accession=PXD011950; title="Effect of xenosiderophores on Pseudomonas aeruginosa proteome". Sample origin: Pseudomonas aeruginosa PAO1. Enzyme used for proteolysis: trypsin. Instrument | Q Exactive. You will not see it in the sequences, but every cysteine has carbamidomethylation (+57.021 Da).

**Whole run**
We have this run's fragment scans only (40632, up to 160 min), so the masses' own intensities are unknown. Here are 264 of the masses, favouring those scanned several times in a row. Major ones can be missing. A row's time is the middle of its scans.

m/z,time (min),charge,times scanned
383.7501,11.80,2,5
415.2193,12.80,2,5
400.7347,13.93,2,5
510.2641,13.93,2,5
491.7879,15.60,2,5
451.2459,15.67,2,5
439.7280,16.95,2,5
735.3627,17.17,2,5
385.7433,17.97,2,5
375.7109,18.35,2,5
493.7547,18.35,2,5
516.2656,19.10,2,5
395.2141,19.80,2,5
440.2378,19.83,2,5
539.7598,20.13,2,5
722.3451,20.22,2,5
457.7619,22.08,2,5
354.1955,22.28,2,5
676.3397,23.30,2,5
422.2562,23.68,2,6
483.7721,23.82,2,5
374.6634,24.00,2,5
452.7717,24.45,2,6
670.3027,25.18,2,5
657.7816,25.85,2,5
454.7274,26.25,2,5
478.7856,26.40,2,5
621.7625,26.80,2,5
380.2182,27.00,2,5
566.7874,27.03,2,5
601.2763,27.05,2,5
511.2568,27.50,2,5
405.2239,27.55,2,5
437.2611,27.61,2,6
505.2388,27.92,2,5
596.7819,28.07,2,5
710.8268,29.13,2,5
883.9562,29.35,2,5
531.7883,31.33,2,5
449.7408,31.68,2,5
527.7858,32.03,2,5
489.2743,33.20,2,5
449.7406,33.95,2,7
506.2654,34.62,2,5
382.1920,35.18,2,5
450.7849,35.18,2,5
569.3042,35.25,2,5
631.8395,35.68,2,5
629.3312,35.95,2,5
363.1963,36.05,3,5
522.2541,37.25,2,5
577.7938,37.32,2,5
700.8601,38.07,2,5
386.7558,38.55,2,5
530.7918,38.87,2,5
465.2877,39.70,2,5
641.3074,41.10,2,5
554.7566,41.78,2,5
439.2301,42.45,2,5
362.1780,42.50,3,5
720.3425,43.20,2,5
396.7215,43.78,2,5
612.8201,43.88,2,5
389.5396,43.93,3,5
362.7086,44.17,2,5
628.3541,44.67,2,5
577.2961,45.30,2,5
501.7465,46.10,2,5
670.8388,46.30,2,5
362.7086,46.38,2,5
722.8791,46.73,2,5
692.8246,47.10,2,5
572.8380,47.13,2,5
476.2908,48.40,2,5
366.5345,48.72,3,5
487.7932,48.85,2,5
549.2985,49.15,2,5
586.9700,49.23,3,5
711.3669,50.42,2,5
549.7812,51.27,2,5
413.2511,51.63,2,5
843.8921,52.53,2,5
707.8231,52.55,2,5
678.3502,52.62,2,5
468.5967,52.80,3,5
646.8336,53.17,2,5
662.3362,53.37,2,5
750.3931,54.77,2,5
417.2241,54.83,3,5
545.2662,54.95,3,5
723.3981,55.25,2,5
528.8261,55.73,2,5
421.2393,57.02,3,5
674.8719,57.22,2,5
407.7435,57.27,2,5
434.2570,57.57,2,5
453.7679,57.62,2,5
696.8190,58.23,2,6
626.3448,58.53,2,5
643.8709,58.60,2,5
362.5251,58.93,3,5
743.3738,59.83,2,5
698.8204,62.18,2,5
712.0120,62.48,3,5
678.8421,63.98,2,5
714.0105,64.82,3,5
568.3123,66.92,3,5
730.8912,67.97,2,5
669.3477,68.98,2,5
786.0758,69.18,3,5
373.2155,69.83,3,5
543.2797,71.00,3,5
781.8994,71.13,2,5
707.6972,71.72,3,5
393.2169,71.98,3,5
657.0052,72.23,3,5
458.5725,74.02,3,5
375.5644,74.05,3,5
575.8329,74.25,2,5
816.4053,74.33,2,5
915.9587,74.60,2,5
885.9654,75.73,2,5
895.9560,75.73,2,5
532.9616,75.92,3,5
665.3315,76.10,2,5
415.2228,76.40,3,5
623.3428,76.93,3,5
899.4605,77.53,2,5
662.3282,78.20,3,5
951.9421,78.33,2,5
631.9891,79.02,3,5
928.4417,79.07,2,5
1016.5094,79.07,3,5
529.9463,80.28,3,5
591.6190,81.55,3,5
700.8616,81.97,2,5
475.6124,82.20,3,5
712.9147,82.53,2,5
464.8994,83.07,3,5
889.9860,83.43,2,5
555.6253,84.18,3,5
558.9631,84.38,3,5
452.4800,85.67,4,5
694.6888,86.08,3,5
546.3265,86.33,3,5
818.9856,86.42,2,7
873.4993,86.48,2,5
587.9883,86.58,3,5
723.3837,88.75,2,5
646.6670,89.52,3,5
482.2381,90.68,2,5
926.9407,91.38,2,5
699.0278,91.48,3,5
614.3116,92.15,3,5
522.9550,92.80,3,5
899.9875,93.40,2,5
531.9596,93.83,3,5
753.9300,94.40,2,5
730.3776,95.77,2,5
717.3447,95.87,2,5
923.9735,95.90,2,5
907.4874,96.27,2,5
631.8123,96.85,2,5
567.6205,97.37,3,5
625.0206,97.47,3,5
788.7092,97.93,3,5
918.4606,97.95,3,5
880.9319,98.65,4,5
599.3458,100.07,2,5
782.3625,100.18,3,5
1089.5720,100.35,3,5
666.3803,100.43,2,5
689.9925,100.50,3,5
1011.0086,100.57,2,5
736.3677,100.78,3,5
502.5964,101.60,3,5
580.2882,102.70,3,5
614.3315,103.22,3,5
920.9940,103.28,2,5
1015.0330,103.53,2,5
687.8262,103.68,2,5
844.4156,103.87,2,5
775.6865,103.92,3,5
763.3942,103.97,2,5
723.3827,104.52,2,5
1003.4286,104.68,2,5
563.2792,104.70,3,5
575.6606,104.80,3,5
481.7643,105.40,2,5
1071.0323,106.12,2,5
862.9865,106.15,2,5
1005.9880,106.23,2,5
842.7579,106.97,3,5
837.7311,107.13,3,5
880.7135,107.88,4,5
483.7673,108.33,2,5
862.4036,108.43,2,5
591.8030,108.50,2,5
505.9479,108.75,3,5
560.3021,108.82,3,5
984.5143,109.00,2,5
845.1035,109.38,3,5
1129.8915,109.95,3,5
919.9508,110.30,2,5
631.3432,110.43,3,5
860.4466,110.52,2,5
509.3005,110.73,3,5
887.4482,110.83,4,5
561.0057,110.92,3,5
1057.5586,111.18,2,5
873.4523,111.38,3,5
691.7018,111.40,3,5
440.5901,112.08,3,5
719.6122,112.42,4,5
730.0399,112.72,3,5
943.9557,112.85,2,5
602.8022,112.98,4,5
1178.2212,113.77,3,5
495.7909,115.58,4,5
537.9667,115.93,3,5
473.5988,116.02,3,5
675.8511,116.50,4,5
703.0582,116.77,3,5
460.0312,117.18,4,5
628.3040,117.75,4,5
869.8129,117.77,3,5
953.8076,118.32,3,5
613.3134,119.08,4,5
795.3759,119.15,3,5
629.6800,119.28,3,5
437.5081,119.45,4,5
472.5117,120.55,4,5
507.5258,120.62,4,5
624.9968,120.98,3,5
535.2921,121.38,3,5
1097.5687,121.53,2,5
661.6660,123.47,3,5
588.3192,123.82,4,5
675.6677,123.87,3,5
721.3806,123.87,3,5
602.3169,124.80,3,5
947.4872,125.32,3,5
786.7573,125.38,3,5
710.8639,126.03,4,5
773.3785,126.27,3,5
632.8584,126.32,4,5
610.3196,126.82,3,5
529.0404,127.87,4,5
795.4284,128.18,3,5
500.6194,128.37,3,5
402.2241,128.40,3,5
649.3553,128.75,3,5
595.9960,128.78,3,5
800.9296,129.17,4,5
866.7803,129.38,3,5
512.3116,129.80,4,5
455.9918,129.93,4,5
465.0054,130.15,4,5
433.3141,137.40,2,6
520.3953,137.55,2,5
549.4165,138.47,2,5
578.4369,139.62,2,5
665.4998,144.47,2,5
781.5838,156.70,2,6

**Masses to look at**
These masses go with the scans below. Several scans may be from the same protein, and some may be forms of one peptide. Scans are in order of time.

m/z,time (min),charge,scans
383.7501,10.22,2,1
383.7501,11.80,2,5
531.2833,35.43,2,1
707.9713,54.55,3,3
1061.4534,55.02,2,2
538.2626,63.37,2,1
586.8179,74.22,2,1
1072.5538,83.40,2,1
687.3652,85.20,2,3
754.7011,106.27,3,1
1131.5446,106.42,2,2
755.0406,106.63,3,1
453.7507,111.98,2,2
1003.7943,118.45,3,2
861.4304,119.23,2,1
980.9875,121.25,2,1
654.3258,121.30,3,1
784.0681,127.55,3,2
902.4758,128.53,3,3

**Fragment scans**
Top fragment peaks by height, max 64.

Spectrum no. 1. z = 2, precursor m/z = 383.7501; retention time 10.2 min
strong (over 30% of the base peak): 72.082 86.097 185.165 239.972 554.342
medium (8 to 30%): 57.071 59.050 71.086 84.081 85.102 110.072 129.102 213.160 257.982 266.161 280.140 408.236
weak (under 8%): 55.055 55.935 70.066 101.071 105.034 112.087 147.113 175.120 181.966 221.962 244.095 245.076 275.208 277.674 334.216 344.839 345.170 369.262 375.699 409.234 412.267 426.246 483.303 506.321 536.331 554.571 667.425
Fragment annotation: 185.165 [a(2)]; 86.097 [immonium L/I]; 72.082 [immonium V]; 554.342 [y(5)]; 213.160 [b(2)]; 84.081 [immonium K-NH3]; 129.102 [y(1)-H2O]; 280.140 [int AAH]; 408.236 [int AAHK]; 110.072 [immonium H]; 266.161 [int HK]; 334.216 [y(6)²⁺]; 483.303 [y(4)]; 412.267 [y(3)]; 277.674 [y(5)²⁺]; 667.425 [y(6)]; 275.208 [y(2)]; 147.113 [y(1)]
Assignment: VIAAHKK [very strong]

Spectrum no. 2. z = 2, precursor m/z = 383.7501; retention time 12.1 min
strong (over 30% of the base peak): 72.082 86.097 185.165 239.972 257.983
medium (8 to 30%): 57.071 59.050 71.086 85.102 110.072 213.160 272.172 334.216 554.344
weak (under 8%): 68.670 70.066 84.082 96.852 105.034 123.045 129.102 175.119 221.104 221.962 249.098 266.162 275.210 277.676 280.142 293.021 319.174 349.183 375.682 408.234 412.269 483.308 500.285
Same precursor as scan 1, but 2 min later. Shared peaks include scan 1's b(2), y(2), y(3), y(4), y(5), y(5)²⁺ and y(6)²⁺.
Fragment annotation: 185.165 [a(2)]; 72.082 [immonium V]; 86.097 [immonium L/I]; 554.344 [y(5)]; 213.160 [b(2)]; 110.072 [immonium H]; 334.216 [y(6)²⁺]; 280.142 [int AAH]; 266.162 [int HK]; 408.234 [int AAHK]; 483.308 [y(4)]; 412.269 [y(3)]; 129.102 [y(1)-H2O]; 275.210 [y(2)]; 277.676 [y(5)²⁺]; 84.082 [immonium K-NH3]
Assignment: VIAAHKK [very strong]

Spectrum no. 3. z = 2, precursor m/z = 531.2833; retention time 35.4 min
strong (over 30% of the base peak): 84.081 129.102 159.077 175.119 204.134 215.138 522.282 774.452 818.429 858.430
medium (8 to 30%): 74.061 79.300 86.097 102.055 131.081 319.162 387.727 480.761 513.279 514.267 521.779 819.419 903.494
Fragment annotation: 129.102 [y(1)-H2O]; 84.081 [immonium K-NH3]; 204.134 [y(2)]; 858.430 [b(8)]; 774.452 [y(7)]; 159.077 [b(2)]; 522.282 [p-H2O²⁺]; 480.761 [y(9)²⁺]; 74.061 [a(1)]; 86.097 [immonium L/I]; 903.494 [y(8)]; 387.727 [y(7)²⁺]; 131.081 [a(2)]; 319.162 [y(3)]; 102.055 [immonium E]
Assignment: TGESVRLDGK [very strong]

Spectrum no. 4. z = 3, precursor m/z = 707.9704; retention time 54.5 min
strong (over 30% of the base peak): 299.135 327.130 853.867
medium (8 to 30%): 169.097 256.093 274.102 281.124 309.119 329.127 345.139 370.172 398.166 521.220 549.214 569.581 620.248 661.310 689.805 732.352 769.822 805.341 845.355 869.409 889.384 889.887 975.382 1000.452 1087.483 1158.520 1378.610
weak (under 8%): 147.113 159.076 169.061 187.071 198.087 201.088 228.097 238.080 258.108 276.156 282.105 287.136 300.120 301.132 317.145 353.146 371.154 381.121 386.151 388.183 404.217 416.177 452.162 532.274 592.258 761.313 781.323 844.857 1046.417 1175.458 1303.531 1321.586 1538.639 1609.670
Fragment annotation: 853.867 [y(15)²⁺]; 327.130 [b(4)-H2O]; 769.822 [y(13)²⁺]; 1158.520 [y(10)]; 869.409 [y(7)]; 1087.483 [y(9)]; 732.352 [y(6)]; 256.093 [b(3)-H2O]; 398.166 [b(5)-H2O]; 805.341 [y(14)²⁺]; 329.127 [int PAC]; 1378.610 [y(12)]; 889.887 [y(16)²⁺ M+1]; 169.097 [int AP]; 661.310 [y(5)]; 889.384 [y(16)²⁺]; 845.355 [y(15)-NH3²⁺]; 549.214 [int PACGY]; 1000.452 [y(8)]; 620.248 [int PACGYA]; 345.139 [b(4)]; 689.805 [y(12)²⁺]; 274.102 [b(3)]; 1321.586 [y(11)]; 159.076 [a(2)]; 169.061 [b(2)-H2O]; 258.108 [int EQ]; 416.177 [b(5)]; 1538.639 [y(13)]; 532.274 [y(4)]; 844.857 [y(15)-H2O²⁺]; 287.136 [int GSAA]; 404.217 [y(3)]; 381.121 [int CGY]; 147.113 [y(1)]; 187.071 [b(2)]; 388.183 [a(5)]; 386.151 [int PACG]; 276.156 [y(2)]; 761.313 [y(13)-NH3²⁺]; 317.145 [a(4)]; 201.088 [int AE]; 1609.670 [y(14)]; 452.162 [int ACGY]
Assignment: EGSAAPACGYASMHAEQQEK [very strong]

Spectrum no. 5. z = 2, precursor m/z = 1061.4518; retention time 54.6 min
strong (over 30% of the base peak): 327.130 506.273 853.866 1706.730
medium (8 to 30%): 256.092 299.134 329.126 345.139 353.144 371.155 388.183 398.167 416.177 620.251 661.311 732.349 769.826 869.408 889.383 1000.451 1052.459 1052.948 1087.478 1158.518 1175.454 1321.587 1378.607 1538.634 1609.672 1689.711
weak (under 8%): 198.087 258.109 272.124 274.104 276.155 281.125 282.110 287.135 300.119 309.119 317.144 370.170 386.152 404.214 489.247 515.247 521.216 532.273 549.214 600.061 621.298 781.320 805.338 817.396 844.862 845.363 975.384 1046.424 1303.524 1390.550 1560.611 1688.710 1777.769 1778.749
The same neutral mass as scan 4, in a different charge state and at about the same time. The peaks in common include that scan's y(11), y(12), y(13), y(13)²⁺, y(14), y(14)²⁺, y(15)²⁺ and y(16)²⁺.
Fragment annotation: 1706.730 [y(15)]; 853.866 [y(15)²⁺]; 327.130 [b(4)-H2O]; 1378.607 [y(12)]; 1087.478 [y(9)]; 1158.518 [y(10)]; 869.408 [y(7)]; 398.167 [b(5)-H2O]; 1538.634 [y(13)]; 1052.948 [p-NH3²⁺]; 889.383 [y(16)²⁺]; 732.349 [y(6)]; 416.177 [b(5)]; 345.139 [b(4)]; 388.183 [a(5)]; 769.826 [y(13)²⁺]; 329.126 [int PAC]; 661.311 [y(5)]; 1609.672 [y(14)]; 1689.711 [y(15)-NH3]; 620.251 [int PACGYA]; 1000.451 [y(8)]; 256.092 [b(3)-H2O]; 1321.587 [y(11)]; 532.273 [y(4)]; 549.214 [int PACGY]; 1777.769 [y(16)]; 845.363 [y(15)-NH3²⁺]; 805.338 [y(14)²⁺]; 274.104 [b(3)]; 404.214 [y(3)]; 258.109 [int EQ]; 1688.710 [y(15)-H2O]; 317.144 [a(4)]; 276.155 [y(2)]; 515.247 [y(4)-NH3]; 844.862 [y(15)-H2O²⁺]; 386.152 [int PACG]; 287.135 [int GSAA]; 1390.550 [b(14)]
Assignment: EGSAAPACGYASMHAEQQEK [very strong]

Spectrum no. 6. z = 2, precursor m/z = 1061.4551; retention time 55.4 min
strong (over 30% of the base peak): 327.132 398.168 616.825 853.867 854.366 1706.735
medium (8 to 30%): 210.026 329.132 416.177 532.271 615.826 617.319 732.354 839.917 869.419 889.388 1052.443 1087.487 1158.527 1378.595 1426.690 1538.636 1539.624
Same neutral mass as scan 4, in a different charge state. The peaks in common include that scan's y(6), y(7), y(9), y(10), y(12), y(13), y(15)²⁺ and y(16)²⁺.
Fragment annotation: 1706.735 [y(15)]; 854.366 [y(15)²⁺ M+1]; 853.867 [y(15)²⁺]; 327.132 [b(4)-H2O]; 398.168 [b(5)-H2O]; 1158.527 [y(10)]; 1378.595 [y(12)]; 869.419 [y(7)]; 416.177 [b(5)]; 889.388 [y(16)²⁺]; 1052.443 [p-H2O²⁺]; 732.354 [y(6)]; 1087.487 [y(9)]; 1538.636 [y(13)]; 532.271 [y(4)]
Assignment: EGSAAPACGYASMHAEQQEK [strong]

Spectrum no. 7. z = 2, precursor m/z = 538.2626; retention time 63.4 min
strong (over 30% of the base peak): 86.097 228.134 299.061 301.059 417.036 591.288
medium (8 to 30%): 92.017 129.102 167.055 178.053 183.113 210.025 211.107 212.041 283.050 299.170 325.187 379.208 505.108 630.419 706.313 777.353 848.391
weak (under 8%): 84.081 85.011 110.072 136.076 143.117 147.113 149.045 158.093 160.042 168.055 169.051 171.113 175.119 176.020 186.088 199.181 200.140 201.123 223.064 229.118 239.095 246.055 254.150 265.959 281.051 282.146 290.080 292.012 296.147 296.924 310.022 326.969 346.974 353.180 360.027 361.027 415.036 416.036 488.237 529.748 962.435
Fragment annotation: 591.288 [y(5)]; 86.097 [immonium L/I]; 228.134 [b(2)]; 379.208 [y(3)]; 848.391 [y(8)]; 299.170 [b(3)]; 706.313 [y(6)]; 777.353 [y(7)]; 211.107 [b(2)-NH3]; 962.435 [y(9)]; 200.140 [a(2)]; 175.119 [y(1)]; 158.093 [y(1)-NH3]; 186.088 [int NA]; 296.147 [y(5)²⁺]; 529.748 [p-NH3²⁺]; 282.146 [b(3)-NH3]; 353.180 [b(4)-NH3]
Assignment: LNAADPDFGR [very strong]

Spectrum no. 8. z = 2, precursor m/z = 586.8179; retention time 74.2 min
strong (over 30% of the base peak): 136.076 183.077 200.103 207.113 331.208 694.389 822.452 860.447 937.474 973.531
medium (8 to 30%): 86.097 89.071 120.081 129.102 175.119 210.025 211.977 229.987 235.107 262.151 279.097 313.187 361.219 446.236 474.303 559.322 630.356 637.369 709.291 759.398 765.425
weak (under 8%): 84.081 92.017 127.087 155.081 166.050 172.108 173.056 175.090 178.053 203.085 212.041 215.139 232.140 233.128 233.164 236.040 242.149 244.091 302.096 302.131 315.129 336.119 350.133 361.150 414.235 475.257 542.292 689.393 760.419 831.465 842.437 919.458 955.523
Fragment annotation: 200.103 [b(2)]; 860.447 [y(8)]; 973.531 [y(9)]; 331.208 [y(3)]; 183.077 [b(2)-NH3]; 86.097 [immonium L/I]; 630.356 [y(6)]; 759.398 [y(7)]; 175.119 [y(1)]; 446.236 [y(4)]; 559.322 [y(5)]; 313.187 [b(3)]; 215.139 [int IT]; 173.056 [int DG]; 172.108 [a(2)]; 242.149 [int QI]; 414.235 [b(4)]; 955.523 [y(9)-H2O]; 542.292 [y(5)-NH3]
Assignment: AQITEAIDGVR [very strong]
Probable co-eluting peptide: AYDGAGYLVSR (2+, m/z 586.29): 235.107 [b(2)]; 262.151 [y(2)]; 350.133 [b(3)]; 361.219 [y(3)]; 474.303 [y(4)]; 637.369 [y(5)]; 694.389 [y(6)]; 765.425 [y(7)]; 822.452 [y(8)]; 937.474 [y(9)]

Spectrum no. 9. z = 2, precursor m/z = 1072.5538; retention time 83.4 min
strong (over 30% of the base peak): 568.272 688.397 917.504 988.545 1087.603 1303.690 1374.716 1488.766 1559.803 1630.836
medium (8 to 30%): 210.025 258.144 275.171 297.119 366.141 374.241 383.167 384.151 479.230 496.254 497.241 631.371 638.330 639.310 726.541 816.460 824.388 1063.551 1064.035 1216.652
Fragment annotation: 1630.836 [y(17)]; 1559.803 [y(16)]; 1303.690 [y(13)]; 1488.766 [y(15)]; 988.545 [y(10)]; 1374.716 [y(14)]; 688.397 [y(7)]; 1087.603 [y(11)]; 568.272 [b(6)-NH3]; 917.504 [y(9)]; 1216.652 [y(12)]; 1064.035 [p-NH3²⁺]; 824.388 [b(9)-NH3]; 275.171 [y(2)]; 1063.551 [p-H2O²⁺]; 384.151 [b(4)-NH3]; 816.460 [y(8)]; 639.310 [b(7)-NH3]; 258.144 [y(2)-NH3]; 383.167 [b(4)-H2O]; 638.330 [b(7)-H2O]; 374.241 [y(3)]; 497.241 [b(5)-NH3]; 496.254 [b(5)-H2O]; 297.119 [b(3)-NH3]; 631.371 [y(6)]
Assignment: QANSLAANASEVATQGGTVVQK [very strong]

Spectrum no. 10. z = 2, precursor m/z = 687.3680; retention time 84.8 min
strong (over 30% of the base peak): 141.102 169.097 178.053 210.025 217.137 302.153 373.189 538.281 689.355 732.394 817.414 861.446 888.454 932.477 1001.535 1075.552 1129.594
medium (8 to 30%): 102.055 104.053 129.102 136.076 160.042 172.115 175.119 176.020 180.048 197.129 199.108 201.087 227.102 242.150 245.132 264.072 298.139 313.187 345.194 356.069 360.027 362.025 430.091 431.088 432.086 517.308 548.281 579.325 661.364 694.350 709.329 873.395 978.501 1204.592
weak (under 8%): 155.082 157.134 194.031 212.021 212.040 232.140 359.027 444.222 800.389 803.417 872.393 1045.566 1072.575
Fragment annotation: 888.454 [y(8)]; 217.137 [a(2)]; 1129.594 [y(11)]; 817.414 [y(7)]; 689.355 [y(6)]; 1001.535 [y(9)]; 302.153 [b(3)]; 373.189 [b(4)]; 175.119 [y(1)]; 517.308 [y(4)]; 242.150 [int LGA]; 245.132 [b(2)]; 104.053 [immonium M]; 313.187 [int LAQ]; 345.194 [a(4)]; 1072.575 [y(10)]; 800.389 [y(7)-NH3]
Assignment: MLGALAQGDLTQR [strong]
Probable co-eluting peptide: APEPGNLDQLYR (2+, m/z 686.85): 169.097 [b(2)]; 298.139 [b(3)]; 579.325 [y(4)]; 694.350 [y(5)]; 978.501 [y(8)]; 1075.552 [y(9)]; 1204.592 [y(10)]

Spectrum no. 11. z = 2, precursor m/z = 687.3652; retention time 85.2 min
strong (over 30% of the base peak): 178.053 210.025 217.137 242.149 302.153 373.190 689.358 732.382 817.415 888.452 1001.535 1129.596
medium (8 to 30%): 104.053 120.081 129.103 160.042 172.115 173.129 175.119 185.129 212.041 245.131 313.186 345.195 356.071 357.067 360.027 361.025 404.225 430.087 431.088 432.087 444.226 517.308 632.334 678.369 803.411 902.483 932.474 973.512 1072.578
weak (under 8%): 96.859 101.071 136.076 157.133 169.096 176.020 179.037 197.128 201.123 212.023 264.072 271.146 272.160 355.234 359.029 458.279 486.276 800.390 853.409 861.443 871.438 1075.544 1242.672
The same precursor as scan 10 and at about the same time. The peaks in common include that scan's y(1), y(4), y(6), y(7), y(8), y(9), y(10) and y(11).
Fragment annotation: 888.452 [y(8)]; 217.137 [a(2)]; 1129.596 [y(11)]; 817.415 [y(7)]; 689.358 [y(6)]; 1001.535 [y(9)]; 302.153 [b(3)]; 242.149 [int LGA]; 373.190 [b(4)]; 245.131 [b(2)]; 175.119 [y(1)]; 104.053 [immonium M]; 517.308 [y(4)]; 345.195 [a(4)]; 313.186 [int LAQ]; 632.334 [y(5)]; 404.225 [y(3)]; 1072.578 [y(10)]; 185.129 [int AL]; 458.279 [a(5)]; 101.071 [immonium Q]; 1242.672 [y(12)]; 157.133 [int AL-CO]; 355.234 [int LGAL]; 800.390 [y(7)-NH3]; 486.276 [b(5)]
Assignment: MLGALAQGDLTQR [very strong]

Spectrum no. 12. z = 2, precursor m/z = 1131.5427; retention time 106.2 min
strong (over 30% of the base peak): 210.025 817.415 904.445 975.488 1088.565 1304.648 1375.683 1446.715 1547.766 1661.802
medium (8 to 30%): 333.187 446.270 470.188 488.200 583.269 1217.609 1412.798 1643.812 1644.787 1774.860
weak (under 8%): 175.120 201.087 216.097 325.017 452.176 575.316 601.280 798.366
Fragment annotation: 1375.683 [y(14)]; 1304.648 [y(13)]; 975.488 [y(10)]; 1661.802 [y(17)]; 1446.715 [y(15)]; 904.445 [y(9)]; 1088.565 [y(11)]; 1547.766 [y(16)]; 817.415 [y(8)]; 470.188 [b(5)-H2O]; 1217.609 [y(12)]; 583.269 [b(6)-H2O]; 1644.787 [y(17)-NH3]; 333.187 [y(3)]; 488.200 [b(5)]; 446.270 [y(4)]; 1643.812 [y(17)-H2O]; 601.280 [b(6)]; 575.316 [y(5)]; 798.366 [b(8)-H2O]; 216.097 [int NT]; 175.120 [y(1)]; 201.087 [b(2)]
Assignment: EAADTINTAASEIASGNAELSAR [very strong]

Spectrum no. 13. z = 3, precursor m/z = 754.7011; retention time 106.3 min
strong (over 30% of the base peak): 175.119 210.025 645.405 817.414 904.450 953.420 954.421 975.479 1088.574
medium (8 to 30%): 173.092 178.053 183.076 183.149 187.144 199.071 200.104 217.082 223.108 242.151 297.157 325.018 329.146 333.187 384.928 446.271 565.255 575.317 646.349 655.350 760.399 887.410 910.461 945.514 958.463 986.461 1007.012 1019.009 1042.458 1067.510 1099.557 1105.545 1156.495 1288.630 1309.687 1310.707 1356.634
Same neutral mass as scan 12, at another charge and at about the same time. The peaks in common include scan 12's y(1), y(3), y(4), y(5), y(8), y(9), y(10) and y(11).
Fragment annotation: 975.479 [y(10)]; 904.450 [y(9)]; 817.414 [y(8)]; 1088.574 [y(11)]; 175.119 [y(1)]; 760.399 [y(7)]; 646.349 [y(6)]; 446.271 [y(4)]; 333.187 [y(3)]; 183.076 [b(2)-H2O]; 887.410 [b(9)]; 575.317 [y(5)]; 958.463 [b(10)]; 1156.495 [b(12)-H2O]; 199.071 [int DT-H2O]; 217.082 [int DT]; 173.092 [a(2)]
Assignment: EAADTINTAASEIASGNAELSAR [very strong]

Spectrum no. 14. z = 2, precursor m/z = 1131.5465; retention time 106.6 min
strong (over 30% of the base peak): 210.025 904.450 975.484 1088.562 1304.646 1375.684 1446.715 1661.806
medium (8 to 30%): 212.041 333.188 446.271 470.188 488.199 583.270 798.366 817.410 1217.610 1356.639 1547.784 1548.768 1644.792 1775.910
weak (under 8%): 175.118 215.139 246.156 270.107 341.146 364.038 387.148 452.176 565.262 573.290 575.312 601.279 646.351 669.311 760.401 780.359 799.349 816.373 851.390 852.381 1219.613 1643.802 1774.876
The same neutral mass as scan 13, at another charge and at about the same time. Recurring here: scan 13's y(4), y(5), y(6), y(7), y(8), y(9), y(10) and y(11).
Fragment annotation: 1375.684 [y(14)]; 975.484 [y(10)]; 1304.646 [y(13)]; 1661.806 [y(17)]; 1446.715 [y(15)]; 904.450 [y(9)]; 1088.562 [y(11)]; 470.188 [b(5)-H2O]; 1547.784 [y(16)]; 817.410 [y(8)]; 333.188 [y(3)]; 1217.610 [y(12)]; 583.270 [b(6)-H2O]; 488.199 [b(5)]; 446.271 [y(4)]; 1644.792 [y(17)-NH3]; 798.366 [b(8)-H2O]; 1774.876 [y(18)]; 601.279 [b(6)]; 646.351 [y(6)]; 760.401 [y(7)]; 175.118 [y(1)]; 799.349 [b(8)-NH3]; 387.148 [b(4)]; 575.312 [y(5)]; 816.373 [b(8)]; 1643.802 [y(17)-H2O]; 215.139 [int TI]; 573.290 [a(6)]; 246.156 [y(2)]
Assignment: EAADTINTAASEIASGNAELSAR [very strong]

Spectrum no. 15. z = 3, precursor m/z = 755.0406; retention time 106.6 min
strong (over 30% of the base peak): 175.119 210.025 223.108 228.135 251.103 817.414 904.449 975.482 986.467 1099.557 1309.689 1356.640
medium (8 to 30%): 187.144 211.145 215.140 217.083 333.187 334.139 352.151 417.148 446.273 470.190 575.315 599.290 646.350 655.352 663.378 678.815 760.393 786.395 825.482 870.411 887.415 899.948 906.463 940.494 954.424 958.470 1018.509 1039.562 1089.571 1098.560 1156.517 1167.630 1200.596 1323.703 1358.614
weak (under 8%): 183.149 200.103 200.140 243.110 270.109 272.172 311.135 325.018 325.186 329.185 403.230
Fragment annotation: 904.449 [y(9)]; 975.482 [y(10)]; 817.414 [y(8)]; 175.119 [y(1)]; 446.273 [y(4)]; 470.190 [b(5)-H2O]; 333.187 [y(3)]; 575.315 [y(5)]; 760.393 [y(7)]; 646.350 [y(6)]; 1156.517 [b(12)-H2O]; 887.415 [b(9)]; 1200.596 [y(12)-NH3]; 243.110 [int GNA]
Assignment: EAADTINTAASEIASGNAELSAR with an M+1 precursor [strong]

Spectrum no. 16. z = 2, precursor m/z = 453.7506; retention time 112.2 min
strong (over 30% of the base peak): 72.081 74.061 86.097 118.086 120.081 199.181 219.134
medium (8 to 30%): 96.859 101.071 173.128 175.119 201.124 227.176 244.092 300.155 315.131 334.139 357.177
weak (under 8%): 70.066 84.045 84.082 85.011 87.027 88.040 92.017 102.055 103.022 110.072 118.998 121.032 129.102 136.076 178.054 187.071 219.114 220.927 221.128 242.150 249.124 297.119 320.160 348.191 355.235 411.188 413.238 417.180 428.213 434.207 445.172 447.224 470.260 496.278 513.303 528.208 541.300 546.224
Fragment annotation: 86.097 [immonium L/I]; 72.081 [immonium V]; 118.086 [y(1)]; 74.061 [immonium T]; 120.081 [immonium F]; 199.181 [a(2)]; 219.134 [y(2)]; 315.131 [int QDA]; 334.139 [int DAF]; 227.176 [b(2)]; 101.071 [immonium Q]; 201.124 [y(2)-H2O]; 244.092 [int QD]; 357.177 [int LQD]; 541.300 [b(5)]; 428.213 [int LQDA]; 242.150 [int LQ]; 84.045 [immonium Q-NH3]; 348.191 [y(3)-H2O]; 219.114 [int AF]; 249.124 [int FT]; 355.235 [b(3)]; 470.260 [b(4)]; 187.071 [int DA]; 513.303 [a(5)]; 221.128 [int FT-CO]; 320.160 [int AFT]; 88.040 [immonium D]
Assignment: LLQDAFTV [very strong]

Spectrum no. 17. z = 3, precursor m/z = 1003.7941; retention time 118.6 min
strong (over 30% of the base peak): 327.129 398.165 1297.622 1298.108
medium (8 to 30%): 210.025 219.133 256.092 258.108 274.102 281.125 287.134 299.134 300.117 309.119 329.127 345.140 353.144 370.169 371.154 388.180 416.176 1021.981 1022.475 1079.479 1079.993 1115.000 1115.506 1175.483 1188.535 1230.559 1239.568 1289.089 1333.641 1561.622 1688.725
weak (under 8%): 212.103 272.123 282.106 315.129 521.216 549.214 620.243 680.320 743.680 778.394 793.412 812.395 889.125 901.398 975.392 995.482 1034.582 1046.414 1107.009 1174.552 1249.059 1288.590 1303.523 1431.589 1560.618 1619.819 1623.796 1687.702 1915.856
Against scan 4, this peptide measures about 887.47 Da heavier. The peaks in common include that scan's b(3), b(4) and b(5). Moved by the same mass, divided by the ion's charge: scan 4's y(1) to 1034.582 (y(9) here), y(6) to 1619.819 (y(14) here), y(14)²⁺ to 1249.059 (y(22)²⁺ here).
Fragment annotation: 327.129 [b(4)-H2O]; 398.165 [b(5)-H2O]; 219.133 [y(2)]; 416.176 [b(5)]; 256.092 [b(3)-H2O]; 345.140 [b(4)]; 274.102 [b(3)]; 1289.089 [y(23)-NH3²⁺]; 388.180 [a(5)]; 287.134 [int GSAA]; 329.127 [int PAC]; 680.320 [y(6)]; 315.129 [int QDA]; 1249.059 [y(22)²⁺]; 620.243 [int PACGYA]; 793.412 [y(7)]; 1619.819 [y(14)]; 1034.582 [y(9)]; 1288.590 [y(23)-H2O²⁺]
Assignment: EGSAAPACGYASMHAEQQEKLLQDAFTV [strong]

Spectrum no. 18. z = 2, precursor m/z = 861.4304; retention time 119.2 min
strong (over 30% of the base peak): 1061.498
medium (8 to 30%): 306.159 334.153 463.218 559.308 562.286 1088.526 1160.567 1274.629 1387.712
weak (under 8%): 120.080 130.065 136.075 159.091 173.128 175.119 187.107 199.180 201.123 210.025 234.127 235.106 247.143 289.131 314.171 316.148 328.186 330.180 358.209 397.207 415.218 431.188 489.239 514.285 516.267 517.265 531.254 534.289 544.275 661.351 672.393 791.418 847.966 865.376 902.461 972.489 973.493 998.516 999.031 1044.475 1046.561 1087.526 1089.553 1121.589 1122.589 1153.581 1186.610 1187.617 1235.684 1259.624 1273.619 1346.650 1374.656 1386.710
Fragment annotation: 1061.498 [y(9)]; 1160.567 [y(10)]; 463.218 [b(4)]; 562.286 [b(5)]; 120.080 [immonium F]; 415.218 [int SLDV]; 489.239 [y(4)]; 865.376 [y(7)]; 316.148 [int SLD]; 534.289 [a(5)]; 175.119 [y(1)]; 544.275 [b(5)-H2O]; 1259.624 [y(11)]; 235.106 [b(2)]; 531.254 [y(9)²⁺]; 1374.656 [y(12)]; 201.123 [int SL]; 1044.475 [y(9)-NH3]; 330.180 [b(3)-H2O]; 328.186 [int LDV]; 661.351 [b(6)]; 247.143 [int VF]; 314.171 [int DVV]; 173.128 [int SL-CO]
Assignment: FSLDVVPVFNDANER [very strong]

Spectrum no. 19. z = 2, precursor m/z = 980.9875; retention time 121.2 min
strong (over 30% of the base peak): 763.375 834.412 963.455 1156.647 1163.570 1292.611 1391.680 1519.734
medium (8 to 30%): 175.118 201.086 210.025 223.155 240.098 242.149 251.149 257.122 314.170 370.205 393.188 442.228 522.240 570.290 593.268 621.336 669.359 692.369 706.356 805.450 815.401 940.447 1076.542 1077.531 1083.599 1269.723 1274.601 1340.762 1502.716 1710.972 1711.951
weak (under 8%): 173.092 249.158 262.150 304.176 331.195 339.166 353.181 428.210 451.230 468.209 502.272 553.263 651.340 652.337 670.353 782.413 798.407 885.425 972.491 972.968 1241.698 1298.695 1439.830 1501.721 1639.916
Fragment annotation: 1292.611 [y(12)]; 1391.680 [y(13)]; 1163.570 [y(11)]; 834.412 [y(8)]; 963.455 [y(9)]; 1519.734 [y(14)]; 763.375 [y(7)]; 201.086 [b(2)]; 1076.542 [y(10)]; 242.149 [int LQ]; 593.268 [y(5)]; 314.170 [b(3)]; 570.290 [b(5)]; 442.228 [b(4)]; 393.188 [y(3)]; 370.205 [int LQQ]; 257.122 [int QQ]; 1274.601 [y(12)-H2O]; 522.240 [y(4)]; 706.356 [y(6)]; 1502.716 [y(14)-NH3]; 669.359 [b(6)]; 175.118 [y(1)]; 815.401 [y(15)-H2O²⁺]; 173.092 [a(2)]; 553.263 [b(5)-NH3]; 262.150 [y(2)]; 885.425 [b(8)]; 798.407 [b(7)]; 1501.721 [y(14)-H2O]; 651.340 [b(6)-H2O]
Assignment: AELQQVESLEAGLAEMSR [very strong]

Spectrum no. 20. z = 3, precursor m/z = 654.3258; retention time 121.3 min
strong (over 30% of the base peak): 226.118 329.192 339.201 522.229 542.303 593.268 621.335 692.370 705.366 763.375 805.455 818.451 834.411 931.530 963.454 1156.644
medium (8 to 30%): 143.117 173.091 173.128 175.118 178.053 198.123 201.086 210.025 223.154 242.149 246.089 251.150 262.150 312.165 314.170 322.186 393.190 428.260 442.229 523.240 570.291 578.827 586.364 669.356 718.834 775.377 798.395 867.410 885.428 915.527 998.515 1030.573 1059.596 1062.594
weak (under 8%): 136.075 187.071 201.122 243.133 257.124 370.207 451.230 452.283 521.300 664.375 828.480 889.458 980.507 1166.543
The same neutral mass as scan 19, in a different charge state and at about the same time. The peaks in common include that scan's y(1), y(2), y(3), y(4), y(5), y(7), y(8) and y(9).
Fragment annotation: 593.268 [y(5)]; 763.375 [y(7)]; 834.411 [y(8)]; 522.229 [y(4)]; 963.454 [y(9)]; 201.086 [b(2)]; 393.190 [y(3)]; 175.118 [y(1)]; 570.291 [b(5)]; 669.356 [b(6)]; 173.091 [a(2)]; 442.229 [b(4)]; 798.395 [b(7)]; 242.149 [int AGL]; 885.428 [b(8)]; 867.410 [b(8)-H2O]; 314.170 [b(3)]; 262.150 [y(2)]; 998.515 [b(9)]; 370.207 [int LQQ]; 980.507 [b(9)-H2O]
Assignment: AELQQVESLEAGLAEMSR [very strong]
Probable co-eluting peptide: HIAEAVAIPQILYNVPGR (3+, m/z 654.37): 251.150 [b(2)]; 322.186 [b(3)]; 329.192 [y(3)]; 428.260 [y(4)]; 451.230 [b(4)]; 542.303 [y(5)]; 621.335 [b(6)]; 692.370 [b(7)]; 705.366 [y(6)]; 805.455 [b(8)]; 818.451 [y(7)]; 931.530 [y(8)]; 1059.596 [y(9)]; 1156.644 [y(10)]

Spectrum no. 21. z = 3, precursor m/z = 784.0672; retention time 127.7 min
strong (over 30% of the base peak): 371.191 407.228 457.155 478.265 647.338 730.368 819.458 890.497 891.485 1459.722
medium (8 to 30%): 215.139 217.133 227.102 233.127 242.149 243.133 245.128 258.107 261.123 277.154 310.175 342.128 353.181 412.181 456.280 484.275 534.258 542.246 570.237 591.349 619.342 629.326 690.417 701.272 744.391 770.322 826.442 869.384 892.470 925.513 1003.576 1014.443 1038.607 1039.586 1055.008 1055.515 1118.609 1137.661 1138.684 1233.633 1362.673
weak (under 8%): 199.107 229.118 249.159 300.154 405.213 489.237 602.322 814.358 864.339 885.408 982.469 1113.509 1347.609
Fragment annotation: 407.228 [y(3)]; 478.265 [y(4)]; 371.191 [b(3)]; 890.497 [y(8)]; 457.155 [int PEDD]; 819.458 [y(7)]; 647.338 [b(5)]; 730.368 [y(13)²⁺]; 1459.722 [y(13)]; 690.417 [y(6)]; 591.349 [y(5)]; 484.275 [b(4)]; 701.272 [int PFPEDD]; 217.133 [int PF-CO]; 342.128 [int PED]; 233.127 [int YP-CO]; 534.258 [int EQLY]; 227.102 [int PE]; 310.175 [y(2)]; 1233.633 [y(11)]; 261.123 [int YP]; 243.133 [b(2)]; 353.181 [b(3)-H2O]; 245.128 [int PF]; 242.149 [int QL]; 277.154 [int LY]; 570.237 [int PEDDL]; 1003.576 [y(9)]; 1362.673 [y(12)]; 629.326 [b(5)-H2O]; 258.107 [int EQ]; 456.280 [a(4)]; 1118.609 [y(10)]; 619.342 [a(5)]; 215.139 [a(2)]; 744.391 [b(6)]; 1347.609 [b(11)]; 199.107 [int PE-CO]; 249.159 [int LY-CO]; 405.213 [int QLY]; 300.154 [int DLA]; 229.118 [int DL]
Assignment: IEQLYPFPEDDLAEVLAPYK [very strong]

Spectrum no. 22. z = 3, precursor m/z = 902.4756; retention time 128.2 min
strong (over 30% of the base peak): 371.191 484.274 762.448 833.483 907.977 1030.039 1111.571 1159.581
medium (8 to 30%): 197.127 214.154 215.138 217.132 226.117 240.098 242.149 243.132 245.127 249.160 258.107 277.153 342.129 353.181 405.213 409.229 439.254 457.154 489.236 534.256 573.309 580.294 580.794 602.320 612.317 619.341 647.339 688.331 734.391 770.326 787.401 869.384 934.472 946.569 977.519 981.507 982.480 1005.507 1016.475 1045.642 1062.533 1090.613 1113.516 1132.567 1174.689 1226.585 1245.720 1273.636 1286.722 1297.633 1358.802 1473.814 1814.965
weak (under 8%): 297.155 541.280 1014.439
Against scan 21, the neutral mass is about 355.23 Da heavier. Recurring here: that scan's b(2), b(3), b(4) and b(5). Shifted by that mass: that scan's y(3) to 762.448 (y(6) here), y(4) to 833.483 (y(7) here), y(5) to 946.569 (y(8) here), y(6) to 1045.642 (y(9) here), y(7) to 1174.689 (y(10) here).
Fragment annotation: 371.191 [b(3)]; 907.977 [y(16)²⁺]; 1030.039 [y(18)²⁺]; 1159.581 [y(20)-NH3²⁺]; 762.448 [y(6)]; 1111.571 [y(19)²⁺]; 833.483 [y(7)]; 484.274 [b(4)]; 1814.965 [y(16)]; 946.569 [y(8)]; 217.132 [int PF-CO]; 243.132 [b(2)]; 258.107 [int EQ]; 457.154 [int PEDD]; 1045.642 [y(9)]; 214.154 [int QL-CO]; 534.256 [int EQLY]; 1245.720 [y(11)]; 981.507 [y(17)²⁺]; 277.153 [int LY]; 215.138 [a(2)]; 353.181 [b(3)-H2O]; 242.149 [int QL]; 1174.689 [y(10)]; 647.339 [b(5)]; 245.127 [int PF]; 619.341 [a(5)]; 405.213 [int QLY]; 249.160 [int LY-CO]; 240.098 [int EQ-H2O]; 1358.802 [y(12)]; 342.129 [int PED]; 1473.814 [y(13)]
Assignment: IEQLYPFPEDDLAEVLAPYKNLK [very strong]

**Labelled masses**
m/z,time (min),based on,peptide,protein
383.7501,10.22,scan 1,VIAAHKK,sucA
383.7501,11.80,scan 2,VIAAHKK,sucA
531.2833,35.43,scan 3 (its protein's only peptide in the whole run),TGESVRLDGK,ihfB (rests on one peptide)
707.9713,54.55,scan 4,EGSAAPACGYASMHAEQQEK,sucA
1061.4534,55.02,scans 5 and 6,EGSAAPACGYASMHAEQQEK,sucA
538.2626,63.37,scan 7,LNAADPDFGR,hisD
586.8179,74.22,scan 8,AQITEAIDGVR,mcpB
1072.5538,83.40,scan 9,QANSLAANASEVATQGGTVVQK,mcpB
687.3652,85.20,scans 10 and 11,MLGALAQGDLTQR,mcpB
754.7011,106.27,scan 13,EAADTINTAASEIASGNAELSAR,mcpB
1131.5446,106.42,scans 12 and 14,EAADTINTAASEIASGNAELSAR,mcpB
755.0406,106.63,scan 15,EAADTINTAASEIASGNAELSAR with an M+1 precursor,mcpB
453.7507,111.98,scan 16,LLQDAFTV,sucA
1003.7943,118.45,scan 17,EGSAAPACGYASMHAEQQEKLLQDAFTV,sucA
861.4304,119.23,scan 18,FSLDVVPVFNDANER,mcpB
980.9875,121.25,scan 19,AELQQVESLEAGLAEMSR,mcpB
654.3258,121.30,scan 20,AELQQVESLEAGLAEMSR,mcpB
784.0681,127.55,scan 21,IEQLYPFPEDDLAEVLAPYK,sucA
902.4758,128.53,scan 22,IEQLYPFPEDDLAEVLAPYKNLK,sucA

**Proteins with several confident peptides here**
- Scans 1, 2, 4, 5, 6, 16, 17, 21 and 22: 6 peptides of 2-oxoglutarate dehydrogenase E1 component (sucA, Q9I3D3). These scans cover residues 853-875, 900-906 and 916-943 of its 943 residues.
- Scans 8, 9, 10, 11, 12, 13, 14, 15, 18, 19 and 20: 6 peptides of Methyl-accepting chemotaxis protein McpB (mcpB, Q9I6V6). These scans cover residues 60-77, 142-152, 262-276, 345-357, 389-411 and 442-463 of its 679 residues.